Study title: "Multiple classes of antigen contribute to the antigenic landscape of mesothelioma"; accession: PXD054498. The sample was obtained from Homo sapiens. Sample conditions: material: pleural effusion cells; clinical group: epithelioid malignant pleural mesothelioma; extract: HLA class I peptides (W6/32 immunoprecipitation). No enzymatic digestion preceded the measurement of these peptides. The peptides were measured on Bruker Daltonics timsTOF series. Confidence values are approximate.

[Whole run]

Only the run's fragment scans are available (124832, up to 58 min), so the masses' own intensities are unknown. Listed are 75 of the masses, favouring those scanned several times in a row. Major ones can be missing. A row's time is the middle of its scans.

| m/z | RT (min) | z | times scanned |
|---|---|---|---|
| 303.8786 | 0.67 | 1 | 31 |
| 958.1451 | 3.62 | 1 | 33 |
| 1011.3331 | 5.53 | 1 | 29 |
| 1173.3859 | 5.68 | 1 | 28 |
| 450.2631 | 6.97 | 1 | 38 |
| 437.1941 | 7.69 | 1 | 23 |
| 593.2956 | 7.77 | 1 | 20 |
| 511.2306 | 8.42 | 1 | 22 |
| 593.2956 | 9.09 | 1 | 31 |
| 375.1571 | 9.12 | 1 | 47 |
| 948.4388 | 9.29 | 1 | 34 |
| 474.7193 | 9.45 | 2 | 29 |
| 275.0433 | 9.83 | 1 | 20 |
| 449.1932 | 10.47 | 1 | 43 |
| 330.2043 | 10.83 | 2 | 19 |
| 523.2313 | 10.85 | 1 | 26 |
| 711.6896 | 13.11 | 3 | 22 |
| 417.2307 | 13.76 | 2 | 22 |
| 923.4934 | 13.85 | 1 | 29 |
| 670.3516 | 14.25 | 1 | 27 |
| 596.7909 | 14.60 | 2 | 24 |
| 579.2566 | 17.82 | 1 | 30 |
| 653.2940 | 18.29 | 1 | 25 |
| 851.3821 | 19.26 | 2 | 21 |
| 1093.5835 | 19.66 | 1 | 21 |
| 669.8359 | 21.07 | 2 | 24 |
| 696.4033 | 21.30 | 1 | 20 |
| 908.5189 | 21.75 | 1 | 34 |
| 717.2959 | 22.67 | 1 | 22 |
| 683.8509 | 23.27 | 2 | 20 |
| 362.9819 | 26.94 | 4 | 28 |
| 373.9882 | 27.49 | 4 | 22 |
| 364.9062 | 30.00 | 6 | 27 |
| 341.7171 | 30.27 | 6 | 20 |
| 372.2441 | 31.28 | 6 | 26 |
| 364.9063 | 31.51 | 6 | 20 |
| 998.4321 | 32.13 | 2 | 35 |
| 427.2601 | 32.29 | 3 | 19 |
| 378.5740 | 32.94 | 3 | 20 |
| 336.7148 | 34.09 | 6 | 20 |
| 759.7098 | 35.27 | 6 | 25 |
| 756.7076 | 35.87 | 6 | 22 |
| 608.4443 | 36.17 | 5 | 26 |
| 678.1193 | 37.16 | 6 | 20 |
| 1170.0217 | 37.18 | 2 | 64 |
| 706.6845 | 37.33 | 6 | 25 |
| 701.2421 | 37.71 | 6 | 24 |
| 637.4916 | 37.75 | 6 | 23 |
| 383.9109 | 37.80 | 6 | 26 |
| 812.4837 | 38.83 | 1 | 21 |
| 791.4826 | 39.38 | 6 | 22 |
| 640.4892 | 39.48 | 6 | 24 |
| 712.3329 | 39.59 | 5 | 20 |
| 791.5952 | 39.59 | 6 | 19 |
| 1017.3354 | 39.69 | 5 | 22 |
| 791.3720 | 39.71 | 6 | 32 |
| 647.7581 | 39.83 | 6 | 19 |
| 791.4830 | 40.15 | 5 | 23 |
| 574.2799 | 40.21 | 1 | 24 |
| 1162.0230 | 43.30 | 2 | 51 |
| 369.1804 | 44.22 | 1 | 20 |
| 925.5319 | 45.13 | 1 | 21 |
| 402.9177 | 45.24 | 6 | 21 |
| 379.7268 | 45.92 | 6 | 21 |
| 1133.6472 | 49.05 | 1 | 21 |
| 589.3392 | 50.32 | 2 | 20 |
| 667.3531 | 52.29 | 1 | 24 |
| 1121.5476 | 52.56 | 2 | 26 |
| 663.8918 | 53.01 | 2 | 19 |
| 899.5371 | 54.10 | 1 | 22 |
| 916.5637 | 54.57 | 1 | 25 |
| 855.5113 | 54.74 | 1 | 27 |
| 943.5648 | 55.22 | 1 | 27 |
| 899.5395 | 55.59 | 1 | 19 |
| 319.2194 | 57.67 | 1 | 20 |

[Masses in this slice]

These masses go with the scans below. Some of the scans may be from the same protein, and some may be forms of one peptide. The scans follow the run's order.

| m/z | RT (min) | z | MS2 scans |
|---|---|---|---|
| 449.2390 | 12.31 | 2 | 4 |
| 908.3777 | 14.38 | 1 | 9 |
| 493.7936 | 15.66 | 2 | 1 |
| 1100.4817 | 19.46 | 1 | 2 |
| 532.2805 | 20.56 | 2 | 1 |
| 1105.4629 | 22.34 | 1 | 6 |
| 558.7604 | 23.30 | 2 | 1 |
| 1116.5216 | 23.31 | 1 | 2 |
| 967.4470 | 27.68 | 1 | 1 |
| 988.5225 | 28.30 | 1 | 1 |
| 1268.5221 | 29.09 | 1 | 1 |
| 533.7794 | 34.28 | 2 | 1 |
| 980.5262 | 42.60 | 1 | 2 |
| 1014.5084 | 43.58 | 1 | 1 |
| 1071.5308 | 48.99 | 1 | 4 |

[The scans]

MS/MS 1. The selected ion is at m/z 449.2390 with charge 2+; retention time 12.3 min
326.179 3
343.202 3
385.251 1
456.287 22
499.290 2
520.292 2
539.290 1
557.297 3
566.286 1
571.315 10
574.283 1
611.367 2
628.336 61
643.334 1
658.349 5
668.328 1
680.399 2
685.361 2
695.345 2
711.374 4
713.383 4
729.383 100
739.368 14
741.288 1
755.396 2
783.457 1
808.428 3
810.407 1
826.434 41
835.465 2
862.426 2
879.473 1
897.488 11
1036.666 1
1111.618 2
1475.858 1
Explained peaks: 343.202 [y3] | 456.287 [y4] | 571.315 [y5] | 628.336 [y6] | 729.383 [y7] | 826.434 [y8] | 808.428 [b8] | 326.179 [y3-17] | 711.374 [y7-18]
What it could be:
#1 APTGDLPRA	99%
From: Proteasome subunit beta type-9 (PSMB9, P28065)

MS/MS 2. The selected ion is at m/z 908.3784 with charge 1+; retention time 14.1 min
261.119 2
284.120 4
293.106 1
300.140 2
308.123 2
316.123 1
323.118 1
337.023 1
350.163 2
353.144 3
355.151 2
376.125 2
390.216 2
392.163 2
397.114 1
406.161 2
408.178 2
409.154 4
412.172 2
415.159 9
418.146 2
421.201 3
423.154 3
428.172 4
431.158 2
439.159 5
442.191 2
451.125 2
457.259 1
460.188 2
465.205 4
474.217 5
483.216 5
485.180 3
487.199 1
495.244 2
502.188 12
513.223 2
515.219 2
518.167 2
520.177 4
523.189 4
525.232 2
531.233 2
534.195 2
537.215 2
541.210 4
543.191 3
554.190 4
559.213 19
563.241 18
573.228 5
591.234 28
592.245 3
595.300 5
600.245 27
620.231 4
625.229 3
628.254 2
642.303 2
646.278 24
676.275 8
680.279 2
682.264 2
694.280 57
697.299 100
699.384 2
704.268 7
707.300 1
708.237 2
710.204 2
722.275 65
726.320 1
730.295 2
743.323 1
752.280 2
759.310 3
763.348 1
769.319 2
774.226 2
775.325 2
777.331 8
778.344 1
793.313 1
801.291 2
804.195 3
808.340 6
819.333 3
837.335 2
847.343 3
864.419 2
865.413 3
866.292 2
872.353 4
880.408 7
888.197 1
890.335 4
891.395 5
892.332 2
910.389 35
Explained peaks: 350.163 [y3] | 680.279 [y7] | 777.331 [y8] | 300.140 [b3] | 415.159 [b4] | 502.188 [b5] | 559.213 [b6] | 722.275 [b7] | 819.333 [b8] | 591.234 [y6-18] | 759.310 [y8-18] | 541.210 [b6-18] | 704.268 [b7-18] | 801.291 [b8-18] | 694.280 [a7] | 890.335 [prec-18] | 284.120 [PAD internal] | 308.123 [SGY internal] | 428.172 [PADSG internal] | 592.245 [y6-18+i] | 778.344 [y8+i]
What it could be:
#1 MPADSGYPA	99%
From: V-type proton ATPase catalytic subunit A (ATP6V1A, P38606)

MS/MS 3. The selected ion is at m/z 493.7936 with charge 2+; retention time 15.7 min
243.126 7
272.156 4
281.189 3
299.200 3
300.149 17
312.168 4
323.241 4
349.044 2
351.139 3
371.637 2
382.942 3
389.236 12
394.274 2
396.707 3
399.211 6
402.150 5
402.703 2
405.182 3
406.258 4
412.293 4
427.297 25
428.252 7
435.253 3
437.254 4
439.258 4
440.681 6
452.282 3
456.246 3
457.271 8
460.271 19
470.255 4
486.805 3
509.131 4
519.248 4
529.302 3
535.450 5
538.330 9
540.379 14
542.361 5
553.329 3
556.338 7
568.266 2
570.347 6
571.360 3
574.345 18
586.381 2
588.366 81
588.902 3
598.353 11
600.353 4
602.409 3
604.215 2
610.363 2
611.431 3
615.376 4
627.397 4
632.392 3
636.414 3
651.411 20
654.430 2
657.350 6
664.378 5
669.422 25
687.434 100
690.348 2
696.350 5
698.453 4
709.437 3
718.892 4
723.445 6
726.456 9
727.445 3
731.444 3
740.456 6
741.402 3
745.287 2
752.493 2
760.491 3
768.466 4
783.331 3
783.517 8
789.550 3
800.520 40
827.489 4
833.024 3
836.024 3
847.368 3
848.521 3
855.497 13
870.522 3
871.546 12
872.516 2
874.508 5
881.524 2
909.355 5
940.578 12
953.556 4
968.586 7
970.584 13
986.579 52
Explained peaks: 389.236 [y3] | 460.271 [y4] | 588.366 [y5] | 687.434 [y6] | 800.520 [y7] | 871.546 [y8] | 300.149 [b3] | 399.211 [b4] | 598.353 [b6] | 726.456 [b7] | 855.497 [b8] | 428.252 [b8^2] | 243.126 [y2-18] | 570.347 [y5-18] | 571.360 [y5-17] | 669.422 [y6-18] | 783.517 [y7-17] | 709.437 [b7-17] | 272.156 [a3] | 698.453 [a7] | 827.489 [a8] | 986.579 [prec] | 299.200 [VKA internal] | 412.293 [ALVK internal] | 427.297 [VKAK internal] | 457.271 [KAKE internal]
What it could be:
#1 DALVKAKEL	99%
From: Ras GTPase-activating-like protein IQGAP2 (IQGAP2, Q13576)

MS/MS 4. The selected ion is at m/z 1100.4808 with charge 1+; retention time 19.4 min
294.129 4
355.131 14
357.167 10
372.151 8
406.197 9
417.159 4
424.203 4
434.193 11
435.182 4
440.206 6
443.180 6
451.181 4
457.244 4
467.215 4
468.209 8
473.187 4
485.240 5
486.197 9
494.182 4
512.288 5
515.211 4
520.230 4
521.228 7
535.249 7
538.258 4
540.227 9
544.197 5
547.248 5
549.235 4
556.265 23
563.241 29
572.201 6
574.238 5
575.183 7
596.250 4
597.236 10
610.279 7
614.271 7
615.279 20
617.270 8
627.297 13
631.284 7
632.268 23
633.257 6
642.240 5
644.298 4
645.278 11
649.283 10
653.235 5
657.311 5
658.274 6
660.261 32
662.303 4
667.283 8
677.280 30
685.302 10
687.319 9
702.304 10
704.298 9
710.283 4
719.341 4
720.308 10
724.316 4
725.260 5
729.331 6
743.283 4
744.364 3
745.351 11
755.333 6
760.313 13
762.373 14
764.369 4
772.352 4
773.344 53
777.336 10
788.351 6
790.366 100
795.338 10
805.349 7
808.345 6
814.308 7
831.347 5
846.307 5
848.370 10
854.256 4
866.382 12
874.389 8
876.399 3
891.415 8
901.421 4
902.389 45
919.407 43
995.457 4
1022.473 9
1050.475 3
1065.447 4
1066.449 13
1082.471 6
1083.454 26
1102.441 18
Explained peaks: 424.203 [y3] | 667.283 [y5] | 795.338 [y6] | 866.382 [y7] | 434.193 [b4] | 563.241 [b5] | 677.280 [b6] | 790.366 [b7] | 919.407 [b8] | 406.197 [y3-18] | 520.230 [y4-18] | 521.228 [y4-17] | 649.283 [y5-18] | 777.336 [y6-18] | 848.370 [y7-18] | 660.261 [b6-17] | 772.352 [b7-18] | 773.344 [b7-17] | 902.389 [b8-17] | 535.249 [a5] | 762.373 [a7] | 891.415 [a8] | 1082.471 [prec-18] | 1083.454 [prec-17] | 357.167 [ENL internal] | 372.151 [QEN internal] | 443.180 [AQEN internal]
What it could be:
#1 YAAQENLEY	99%
From: F-box only protein 21 (FBXO21, O94952)

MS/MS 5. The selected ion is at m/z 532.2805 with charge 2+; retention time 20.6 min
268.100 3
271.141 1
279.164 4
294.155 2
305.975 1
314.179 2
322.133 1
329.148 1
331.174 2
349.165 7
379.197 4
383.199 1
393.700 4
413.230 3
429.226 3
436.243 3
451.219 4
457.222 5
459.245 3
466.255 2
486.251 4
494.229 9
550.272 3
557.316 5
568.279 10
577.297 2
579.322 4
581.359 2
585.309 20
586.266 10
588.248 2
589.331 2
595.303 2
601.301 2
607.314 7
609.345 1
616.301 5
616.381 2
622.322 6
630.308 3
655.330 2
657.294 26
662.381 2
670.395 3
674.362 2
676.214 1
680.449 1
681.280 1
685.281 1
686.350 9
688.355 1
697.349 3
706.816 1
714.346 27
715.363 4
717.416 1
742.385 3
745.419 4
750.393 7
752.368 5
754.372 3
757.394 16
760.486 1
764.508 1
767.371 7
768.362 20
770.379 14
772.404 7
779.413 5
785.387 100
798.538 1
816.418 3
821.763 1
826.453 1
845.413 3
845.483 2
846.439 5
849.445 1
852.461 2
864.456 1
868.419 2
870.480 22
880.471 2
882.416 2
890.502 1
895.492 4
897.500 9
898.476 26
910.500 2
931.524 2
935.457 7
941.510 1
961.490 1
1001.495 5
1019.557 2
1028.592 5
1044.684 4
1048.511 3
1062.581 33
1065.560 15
Explained peaks: 279.164 [y2] | 616.301 [y5] | 715.363 [y6] | 772.404 [y7] | 935.457 [y8] | 585.309 [b5] | 714.346 [b6] | 785.387 [b7] | 898.476 [b8] | 754.372 [y7-18] | 331.174 [b3-18] | 568.279 [b5-17] | 697.349 [b6-17] | 349.165 [b6-17^2] | 767.371 [b7-18] | 768.362 [b7-17] | 880.471 [b8-18] | 557.316 [a5] | 686.350 [a6] | 757.394 [a7] | 870.480 [a8] | 294.155 [GVH internal] | 451.219 [HEAI internal] | 457.222 [YGVH internal]
What it could be:
#1 KYGVHEAIF	99%
From: Peroxisome proliferator-activated receptor delta (PPARD, Q03181)

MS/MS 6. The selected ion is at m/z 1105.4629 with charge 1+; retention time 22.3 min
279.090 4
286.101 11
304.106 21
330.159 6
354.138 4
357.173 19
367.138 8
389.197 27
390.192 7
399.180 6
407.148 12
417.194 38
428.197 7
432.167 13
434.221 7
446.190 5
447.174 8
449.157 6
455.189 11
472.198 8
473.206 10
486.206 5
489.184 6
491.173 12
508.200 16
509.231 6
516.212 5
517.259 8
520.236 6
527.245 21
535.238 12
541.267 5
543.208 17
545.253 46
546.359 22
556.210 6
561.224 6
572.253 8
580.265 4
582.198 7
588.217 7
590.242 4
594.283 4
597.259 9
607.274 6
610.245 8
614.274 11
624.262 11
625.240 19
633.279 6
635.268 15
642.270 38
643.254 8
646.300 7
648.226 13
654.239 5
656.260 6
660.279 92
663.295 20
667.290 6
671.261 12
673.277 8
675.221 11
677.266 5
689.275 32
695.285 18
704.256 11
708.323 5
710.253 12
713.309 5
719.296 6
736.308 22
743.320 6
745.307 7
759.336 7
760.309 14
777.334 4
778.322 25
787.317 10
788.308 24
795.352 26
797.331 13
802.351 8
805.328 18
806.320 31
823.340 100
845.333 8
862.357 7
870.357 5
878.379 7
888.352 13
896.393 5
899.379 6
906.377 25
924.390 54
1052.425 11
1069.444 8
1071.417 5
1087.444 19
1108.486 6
Explained peaks: 446.190 [y3] | 561.224 [y4] | 689.275 [y5] | 802.351 [y6] | 417.194 [b4] | 545.253 [b5] | 660.279 [b6] | 823.340 [b7] | 924.390 [b8] | 543.208 [y4-18] | 671.261 [y5-18] | 899.379 [y7-18] | 399.180 [b4-18] | 527.245 [b5-18] | 642.270 [b6-18] | 643.254 [b6-17] | 805.328 [b7-18] | 806.320 [b7-17] | 906.377 [b8-18] | 389.197 [a4] | 517.259 [a5] | 795.352 [a7] | 896.393 [a8] | 1087.444 [prec-18] | 330.159 [TDL internal] | 357.173 [DLQ internal] | 407.148 [QDY internal] | 472.198 [DLQD internal] | 508.200 [QDYT internal] | 520.236 [LQDY internal]
What it could be:
#1 STDLQDYTY	99%
From: AP-2 complex subunit alpha-1 (AP2A1, O95782) (or a close relative)

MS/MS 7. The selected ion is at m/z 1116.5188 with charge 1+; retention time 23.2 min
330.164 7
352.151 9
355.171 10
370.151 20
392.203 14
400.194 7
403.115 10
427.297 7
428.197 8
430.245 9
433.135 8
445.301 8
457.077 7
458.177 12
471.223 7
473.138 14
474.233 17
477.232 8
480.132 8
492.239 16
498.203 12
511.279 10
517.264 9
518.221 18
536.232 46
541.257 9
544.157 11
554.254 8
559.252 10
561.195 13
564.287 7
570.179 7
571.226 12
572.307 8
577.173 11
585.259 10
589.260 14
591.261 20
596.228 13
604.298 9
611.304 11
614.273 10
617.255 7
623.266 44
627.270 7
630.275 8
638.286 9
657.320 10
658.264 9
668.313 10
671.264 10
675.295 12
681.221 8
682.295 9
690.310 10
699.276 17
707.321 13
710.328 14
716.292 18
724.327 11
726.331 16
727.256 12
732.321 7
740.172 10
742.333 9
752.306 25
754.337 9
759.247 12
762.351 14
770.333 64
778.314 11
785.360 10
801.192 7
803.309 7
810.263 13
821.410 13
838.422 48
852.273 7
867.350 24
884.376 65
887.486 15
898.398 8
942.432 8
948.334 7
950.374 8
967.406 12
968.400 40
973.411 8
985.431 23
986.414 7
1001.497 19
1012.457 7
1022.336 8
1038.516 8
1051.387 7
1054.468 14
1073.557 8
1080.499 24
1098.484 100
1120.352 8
Explained peaks: 710.328 [y6] | 838.422 [y7] | 1001.497 [y8] | 536.232 [b4] | 623.266 [b5] | 770.333 [b6] | 884.376 [b7] | 985.431 [b8] | 477.232 [y4-17] | 821.410 [y7-17] | 518.221 [b4-18] | 752.306 [b6-18] | 867.350 [b7-17] | 967.406 [b8-18] | 968.400 [b8-17] | 742.333 [a6] | 1098.484 [prec-18] | 492.239 [KESF internal]
What it could be:
#1 DYKESFNTI	99%
From: Grainyhead-like protein 1 homolog (GRHL1, Q9NZI5) (or a close relative)

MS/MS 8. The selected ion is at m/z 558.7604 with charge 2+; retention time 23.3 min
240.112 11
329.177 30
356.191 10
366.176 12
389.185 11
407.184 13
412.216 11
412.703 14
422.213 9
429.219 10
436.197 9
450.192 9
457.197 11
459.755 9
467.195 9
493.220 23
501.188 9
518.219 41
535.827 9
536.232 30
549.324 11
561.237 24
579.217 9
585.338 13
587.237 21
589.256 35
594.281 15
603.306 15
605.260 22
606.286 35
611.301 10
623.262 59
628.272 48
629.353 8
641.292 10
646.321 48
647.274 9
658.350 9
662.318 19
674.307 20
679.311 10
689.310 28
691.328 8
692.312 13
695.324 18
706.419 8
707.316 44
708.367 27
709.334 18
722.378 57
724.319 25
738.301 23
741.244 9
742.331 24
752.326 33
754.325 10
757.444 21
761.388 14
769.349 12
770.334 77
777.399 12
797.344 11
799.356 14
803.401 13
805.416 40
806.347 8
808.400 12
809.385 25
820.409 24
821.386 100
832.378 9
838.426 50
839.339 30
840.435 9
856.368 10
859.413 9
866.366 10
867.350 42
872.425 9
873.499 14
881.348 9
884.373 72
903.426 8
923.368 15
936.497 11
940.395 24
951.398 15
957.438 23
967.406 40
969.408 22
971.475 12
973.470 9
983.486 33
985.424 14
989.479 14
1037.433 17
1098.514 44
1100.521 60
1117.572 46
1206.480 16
Same neutral mass as scan 7, in a different charge state and at about the same time. The peaks in common include that scan's b4, b5, b6, b7, b8 and y7.
Explained peaks: 838.426 [y7] | 407.184 [b3] | 536.232 [b4] | 623.262 [b5] | 770.334 [b6] | 884.373 [b7] | 985.424 [b8] | 493.220 [b8^2] | 329.177 [y3-18] | 692.312 [y6-18] | 820.409 [y7-18] | 821.386 [y7-17] | 983.486 [y8-18] | 389.185 [b3-18] | 518.219 [b4-18] | 605.260 [b5-18] | 752.326 [b6-18] | 866.366 [b7-18] | 867.350 [b7-17] | 967.406 [b8-18] | 742.331 [a6] | 856.368 [a7] | 957.438 [a8] | 450.192 [SFNT internal]
What it could be:
#1 DYKESFNTI	99%
From: Grainyhead-like protein 1 homolog (GRHL1, Q9NZI5) (or a close relative)

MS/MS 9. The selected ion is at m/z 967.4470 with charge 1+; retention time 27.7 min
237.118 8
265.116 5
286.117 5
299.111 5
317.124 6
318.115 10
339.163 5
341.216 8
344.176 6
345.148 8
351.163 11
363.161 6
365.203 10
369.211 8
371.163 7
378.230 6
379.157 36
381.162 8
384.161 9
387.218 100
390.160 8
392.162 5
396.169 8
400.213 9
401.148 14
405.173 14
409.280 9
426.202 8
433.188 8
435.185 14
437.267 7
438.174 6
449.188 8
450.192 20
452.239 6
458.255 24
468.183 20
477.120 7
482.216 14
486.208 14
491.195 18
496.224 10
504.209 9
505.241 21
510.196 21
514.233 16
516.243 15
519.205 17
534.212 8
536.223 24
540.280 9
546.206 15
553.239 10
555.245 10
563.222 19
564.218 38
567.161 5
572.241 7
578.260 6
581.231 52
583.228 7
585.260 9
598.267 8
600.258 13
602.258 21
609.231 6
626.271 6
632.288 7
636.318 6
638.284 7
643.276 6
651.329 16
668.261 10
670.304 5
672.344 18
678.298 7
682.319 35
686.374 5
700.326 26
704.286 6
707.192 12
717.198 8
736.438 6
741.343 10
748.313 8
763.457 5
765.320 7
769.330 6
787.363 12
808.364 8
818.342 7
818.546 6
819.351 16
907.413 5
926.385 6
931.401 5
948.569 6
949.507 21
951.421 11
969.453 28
Explained peaks: 387.218 [y4] | 458.255 [y5] | 265.116 [b2] | 379.157 [b3] | 510.196 [b4] | 581.231 [b5] | 765.320 [b7] | 369.211 [y4-18] | 563.222 [b5-18] | 818.342 [b8-18] | 237.118 [a2] | 351.163 [a3] | 553.239 [a5] | 317.124 [NMA internal]
What it could be:
#1 TYNMAPSAL	99%
From: Endoplasmic reticulum membrane sensor NFE2L1 (NFE2L1, Q14494)
Apparently also in the isolation window: AMDPVSVSY, charge 1, m/z 968.43; its peaks: 514.233 [b5] | 651.329 [y6] | 700.326 [b7] | 787.363 [b8]

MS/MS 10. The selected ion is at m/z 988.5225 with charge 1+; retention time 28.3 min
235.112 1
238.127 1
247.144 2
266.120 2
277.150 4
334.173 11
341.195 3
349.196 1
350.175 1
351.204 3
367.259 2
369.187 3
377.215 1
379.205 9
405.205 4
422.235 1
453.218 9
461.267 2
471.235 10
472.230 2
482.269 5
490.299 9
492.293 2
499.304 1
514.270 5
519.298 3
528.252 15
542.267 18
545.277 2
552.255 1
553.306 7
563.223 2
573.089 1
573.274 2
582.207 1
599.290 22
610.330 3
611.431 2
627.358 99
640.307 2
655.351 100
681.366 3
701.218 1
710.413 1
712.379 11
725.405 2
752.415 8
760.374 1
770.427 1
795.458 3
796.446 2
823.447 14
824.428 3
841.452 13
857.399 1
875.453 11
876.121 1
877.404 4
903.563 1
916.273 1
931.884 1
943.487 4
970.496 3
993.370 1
Explained peaks: 334.173 [y3] | 471.235 [y4] | 528.252 [y5] | 599.290 [y6] | 712.379 [y7] | 875.453 [y8] | 277.150 [b2] | 461.267 [b4] | 655.351 [b6] | 752.415 [b7] | 823.447 [b8] | 453.218 [y4-18] | 627.358 [a6] | 970.496 [prec-18] | 266.120 [AGH internal] | 379.205 [IAGH internal] | 405.205 [YIAG internal] | 472.230 [y4+i]
What it could be:
#1 IYIAGHPAF	99%
From: Heterogeneous nuclear ribonucleoprotein L (HNRNPL, P14866)

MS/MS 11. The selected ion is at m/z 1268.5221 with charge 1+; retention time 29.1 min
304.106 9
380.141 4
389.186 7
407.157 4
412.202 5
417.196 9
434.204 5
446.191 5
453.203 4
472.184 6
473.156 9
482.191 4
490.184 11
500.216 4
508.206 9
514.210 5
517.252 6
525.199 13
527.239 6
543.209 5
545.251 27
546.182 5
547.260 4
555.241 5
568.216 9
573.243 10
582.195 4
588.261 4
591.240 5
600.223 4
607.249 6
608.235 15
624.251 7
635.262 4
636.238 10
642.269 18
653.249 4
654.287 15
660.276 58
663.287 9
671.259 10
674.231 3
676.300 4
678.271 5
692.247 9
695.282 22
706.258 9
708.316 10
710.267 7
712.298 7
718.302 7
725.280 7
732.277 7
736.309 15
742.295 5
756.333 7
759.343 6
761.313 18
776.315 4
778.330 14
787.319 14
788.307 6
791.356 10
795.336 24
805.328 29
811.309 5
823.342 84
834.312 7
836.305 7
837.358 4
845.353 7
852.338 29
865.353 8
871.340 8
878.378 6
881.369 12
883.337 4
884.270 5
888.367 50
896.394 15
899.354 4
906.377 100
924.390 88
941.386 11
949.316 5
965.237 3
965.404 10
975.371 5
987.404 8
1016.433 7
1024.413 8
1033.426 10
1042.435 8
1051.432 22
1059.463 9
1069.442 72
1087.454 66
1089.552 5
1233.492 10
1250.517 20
Compared with scan 6, this peptide measures about 163.06 Da heavier. Recurring here: scan 6's b4, b5, b6, b7 and b8. Moved by the same mass: that scan's y5 to 852.338 (y6 here).
Explained peaks: 446.191 [y3] | 852.338 [y6] | 417.196 [b4] | 545.251 [b5] | 660.276 [b6] | 823.342 [b7] | 924.390 [b8] | 1087.454 [b9] | 591.240 [y4-18] | 706.258 [y5-18] | 527.239 [b5-18] | 642.269 [b6-18] | 805.328 [b7-18] | 906.377 [b8-18] | 1069.442 [b9-18] | 517.252 [a5] | 896.394 [a8] | 1059.463 [a9] | 1250.517 [prec-18] | 380.141 [DYT internal] | 407.157 [QDY internal] | 508.206 [QDYT internal] | 543.209 [DYTY internal]
What it could be:
#1 STDLQDYTYY	99%
From: AP-2 complex subunit alpha-1 (AP2A1, O95782) (or a close relative)

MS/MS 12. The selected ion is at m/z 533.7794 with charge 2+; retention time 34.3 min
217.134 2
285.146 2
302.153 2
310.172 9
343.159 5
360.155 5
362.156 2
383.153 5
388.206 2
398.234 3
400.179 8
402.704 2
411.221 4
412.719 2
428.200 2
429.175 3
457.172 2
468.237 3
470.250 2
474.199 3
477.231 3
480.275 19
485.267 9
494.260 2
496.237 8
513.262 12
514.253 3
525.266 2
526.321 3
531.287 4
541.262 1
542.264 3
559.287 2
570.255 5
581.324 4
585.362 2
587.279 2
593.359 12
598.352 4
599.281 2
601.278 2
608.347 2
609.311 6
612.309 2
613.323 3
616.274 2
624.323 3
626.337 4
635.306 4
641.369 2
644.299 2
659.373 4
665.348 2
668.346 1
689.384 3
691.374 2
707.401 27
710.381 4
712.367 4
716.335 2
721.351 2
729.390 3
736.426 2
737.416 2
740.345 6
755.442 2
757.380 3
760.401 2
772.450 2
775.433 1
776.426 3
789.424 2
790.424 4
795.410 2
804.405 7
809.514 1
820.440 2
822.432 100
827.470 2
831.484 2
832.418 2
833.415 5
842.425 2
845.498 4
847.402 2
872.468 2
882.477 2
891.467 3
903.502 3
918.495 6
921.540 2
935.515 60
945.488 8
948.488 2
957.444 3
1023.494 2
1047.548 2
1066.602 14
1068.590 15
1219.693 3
Explained peaks: 310.172 [y2] | 480.275 [y4] | 593.359 [y5] | 707.401 [y6] | 822.432 [y7] | 935.515 [y8] | 360.155 [b3] | 474.199 [b4] | 587.279 [b5] | 644.299 [b6] | 757.380 [b7] | 804.405 [y7-18] | 918.495 [y8-17] | 457.172 [b4-17] | 570.255 [b5-17] | 217.134 [a2] | 559.287 [a5] | 729.390 [a7] | 525.266 [prec-17^2] | 343.159 [LDN internal] | 398.234 [NLGL internal] | 400.179 [DNLG internal]
What it could be:
#1 MLDNLGLKY	99%
From: Histamine N-methyltransferase (HNMT, P50135)

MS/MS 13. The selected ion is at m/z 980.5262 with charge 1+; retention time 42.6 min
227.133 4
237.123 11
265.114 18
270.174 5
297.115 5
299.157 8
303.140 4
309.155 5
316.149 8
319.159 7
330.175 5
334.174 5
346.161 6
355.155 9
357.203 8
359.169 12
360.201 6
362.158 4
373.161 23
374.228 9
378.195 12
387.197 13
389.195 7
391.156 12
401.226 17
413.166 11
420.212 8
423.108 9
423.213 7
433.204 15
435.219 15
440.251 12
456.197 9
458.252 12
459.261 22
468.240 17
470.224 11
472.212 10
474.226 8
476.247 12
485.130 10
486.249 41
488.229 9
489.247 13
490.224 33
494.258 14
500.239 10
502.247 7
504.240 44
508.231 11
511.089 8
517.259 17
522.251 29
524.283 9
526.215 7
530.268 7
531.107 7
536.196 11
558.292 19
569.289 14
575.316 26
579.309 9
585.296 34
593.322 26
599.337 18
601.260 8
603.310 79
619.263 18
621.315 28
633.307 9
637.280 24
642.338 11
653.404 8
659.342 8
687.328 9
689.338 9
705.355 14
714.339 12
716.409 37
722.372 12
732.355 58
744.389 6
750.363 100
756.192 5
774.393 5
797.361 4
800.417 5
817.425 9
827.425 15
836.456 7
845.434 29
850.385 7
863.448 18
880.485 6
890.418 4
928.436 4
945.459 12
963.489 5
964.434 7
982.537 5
Explained peaks: 360.201 [y3] | 716.409 [y7] | 265.114 [b2] | 378.195 [b3] | 435.219 [b4] | 522.251 [b5] | 621.315 [b6] | 750.363 [b7] | 863.448 [b8] | 504.240 [b5-18] | 603.310 [b6-18] | 732.355 [b7-18] | 845.434 [b8-18] | 237.123 [a2] | 494.258 [a5] | 593.322 [a6] | 722.372 [a7] | 963.489 [prec-17] | 316.149 [SVE internal] | 334.174 [YIG internal] | 357.203 [IGSV internal] | 373.161 [GSVE internal]
What it could be:
#1 TYIGSVELV	99%
From: DNA topoisomerase 2-alpha (TOP2A, P11388)

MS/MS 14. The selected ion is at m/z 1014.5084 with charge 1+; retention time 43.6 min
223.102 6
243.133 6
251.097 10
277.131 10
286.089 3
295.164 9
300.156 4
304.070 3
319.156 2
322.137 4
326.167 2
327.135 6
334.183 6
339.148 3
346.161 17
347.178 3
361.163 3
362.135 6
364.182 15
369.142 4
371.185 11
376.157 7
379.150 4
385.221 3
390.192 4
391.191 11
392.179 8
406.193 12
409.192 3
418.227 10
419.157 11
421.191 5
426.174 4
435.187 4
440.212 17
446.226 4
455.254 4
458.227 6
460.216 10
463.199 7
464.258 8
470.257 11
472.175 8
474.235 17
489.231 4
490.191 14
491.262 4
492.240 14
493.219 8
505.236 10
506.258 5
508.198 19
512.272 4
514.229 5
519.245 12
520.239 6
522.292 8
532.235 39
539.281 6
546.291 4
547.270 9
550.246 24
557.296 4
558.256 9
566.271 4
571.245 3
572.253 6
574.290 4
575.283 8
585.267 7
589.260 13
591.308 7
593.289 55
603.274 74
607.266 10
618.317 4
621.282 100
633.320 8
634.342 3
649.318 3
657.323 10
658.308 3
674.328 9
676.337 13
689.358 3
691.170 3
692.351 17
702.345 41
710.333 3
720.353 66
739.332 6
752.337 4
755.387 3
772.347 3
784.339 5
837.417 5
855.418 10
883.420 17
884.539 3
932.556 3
Explained peaks: 295.164 [y2] | 522.292 [y5] | 251.097 [b2] | 364.182 [b3] | 493.219 [b4] | 550.246 [b5] | 621.282 [b6] | 720.353 [b7] | 883.420 [b8] | 633.320 [y6-18] | 532.235 [b5-18] | 603.274 [b6-18] | 702.345 [b7-18] | 223.102 [a2] | 593.289 [a6] | 692.351 [a7] | 855.418 [a8] | 243.133 [LE internal] | 300.156 [LEG internal] | 371.185 [LEGA internal] | 391.191 [GAVY internal] | 406.193 [YLE internal]
What it could be:
#1 SYLEGAVYI	99%
From: F-box only protein 21 (FBXO21, O94952)

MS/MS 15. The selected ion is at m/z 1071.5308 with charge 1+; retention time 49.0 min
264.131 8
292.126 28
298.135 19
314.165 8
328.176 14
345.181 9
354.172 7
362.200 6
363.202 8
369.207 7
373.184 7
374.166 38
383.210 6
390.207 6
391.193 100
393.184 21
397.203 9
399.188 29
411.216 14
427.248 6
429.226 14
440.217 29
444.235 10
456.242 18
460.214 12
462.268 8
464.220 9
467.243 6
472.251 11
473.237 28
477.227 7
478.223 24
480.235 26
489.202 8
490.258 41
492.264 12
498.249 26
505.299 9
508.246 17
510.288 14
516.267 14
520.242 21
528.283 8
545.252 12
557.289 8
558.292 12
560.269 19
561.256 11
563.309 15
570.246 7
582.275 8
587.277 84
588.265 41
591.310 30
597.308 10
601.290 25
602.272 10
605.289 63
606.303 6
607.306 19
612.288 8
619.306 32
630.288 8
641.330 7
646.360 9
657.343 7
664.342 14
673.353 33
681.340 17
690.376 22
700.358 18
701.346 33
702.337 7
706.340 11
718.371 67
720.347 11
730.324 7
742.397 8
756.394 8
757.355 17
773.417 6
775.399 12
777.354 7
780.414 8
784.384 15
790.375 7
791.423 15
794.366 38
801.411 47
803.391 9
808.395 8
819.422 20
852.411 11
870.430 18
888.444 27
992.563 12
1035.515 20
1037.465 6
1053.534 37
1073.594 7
Explained peaks: 354.172 [y3] | 467.243 [y4] | 582.275 [y5] | 681.340 [y6] | 780.414 [y7] | 292.126 [b2] | 391.193 [b3] | 490.258 [b4] | 605.289 [b5] | 718.371 [b6] | 819.422 [b7] | 472.251 [b4-18] | 473.237 [b4-17] | 587.277 [b5-18] | 588.265 [b5-17] | 700.358 [b6-18] | 701.346 [b6-17] | 801.411 [b7-18] | 888.444 [b8-18] | 264.131 [a2] | 363.202 [a3] | 462.268 [a4] | 690.376 [a6] | 791.423 [a7] | 1053.534 [prec-18] | 314.165 [VVD internal] | 362.200 [YVV internal] | 427.248 [VVDL internal] | 429.226 [VDLT internal] | 477.227 [YVVD internal] | 606.303 [b5+i]
What it could be:
#1 QYVVDLTSF	99%
From: Cancer-related nucleoside-triphosphatase (NTPCR, Q9BSD7)

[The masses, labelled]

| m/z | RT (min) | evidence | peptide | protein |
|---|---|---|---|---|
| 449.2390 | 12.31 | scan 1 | APTGDLPRA | PSMB9 |
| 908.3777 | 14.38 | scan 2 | MPADSGYPA | ATP6V1A |
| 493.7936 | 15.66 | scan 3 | DALVKAKEL | IQGAP2 |
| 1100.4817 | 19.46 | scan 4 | YAAQENLEY | FBXO21 |
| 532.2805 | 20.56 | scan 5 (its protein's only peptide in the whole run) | KYGVHEAIF | PPARD (rests on one peptide) |
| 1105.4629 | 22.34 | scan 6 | STDLQDYTY | AP2A1 (or a close relative) |
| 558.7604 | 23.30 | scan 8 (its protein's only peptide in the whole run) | DYKESFNTI | GRHL1 (or a close relative) (rests on one peptide) |
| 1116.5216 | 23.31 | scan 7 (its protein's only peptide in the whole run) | DYKESFNTI | GRHL1 (or a close relative) (rests on one peptide) |
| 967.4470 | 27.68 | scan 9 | TYNMAPSAL | NFE2L1 |
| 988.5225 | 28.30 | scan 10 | IYIAGHPAF | HNRNPL |
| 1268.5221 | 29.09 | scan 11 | STDLQDYTYY | AP2A1 (or a close relative) |
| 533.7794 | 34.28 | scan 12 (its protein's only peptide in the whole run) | MLDNLGLKY | HNMT (rests on one peptide) |
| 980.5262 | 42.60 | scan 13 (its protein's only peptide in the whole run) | TYIGSVELV | TOP2A (rests on one peptide) |
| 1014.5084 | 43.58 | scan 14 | SYLEGAVYI | FBXO21 |
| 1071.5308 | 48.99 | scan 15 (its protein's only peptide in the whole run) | QYVVDLTSF | NTPCR (rests on one peptide) |

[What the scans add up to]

- Scans 4 and 14: 2 peptides of F-box only protein 21 (FBXO21, O94952). These scans cover residues 194-202 and 562-570 of its 628 residues.
- Scans 6 and 11: 2 peptides of AP-2 complex subunit alpha-1 (AP2A1, O95782). These scans cover residues 241-250 of its 977 residues. Each could also come from a close relative.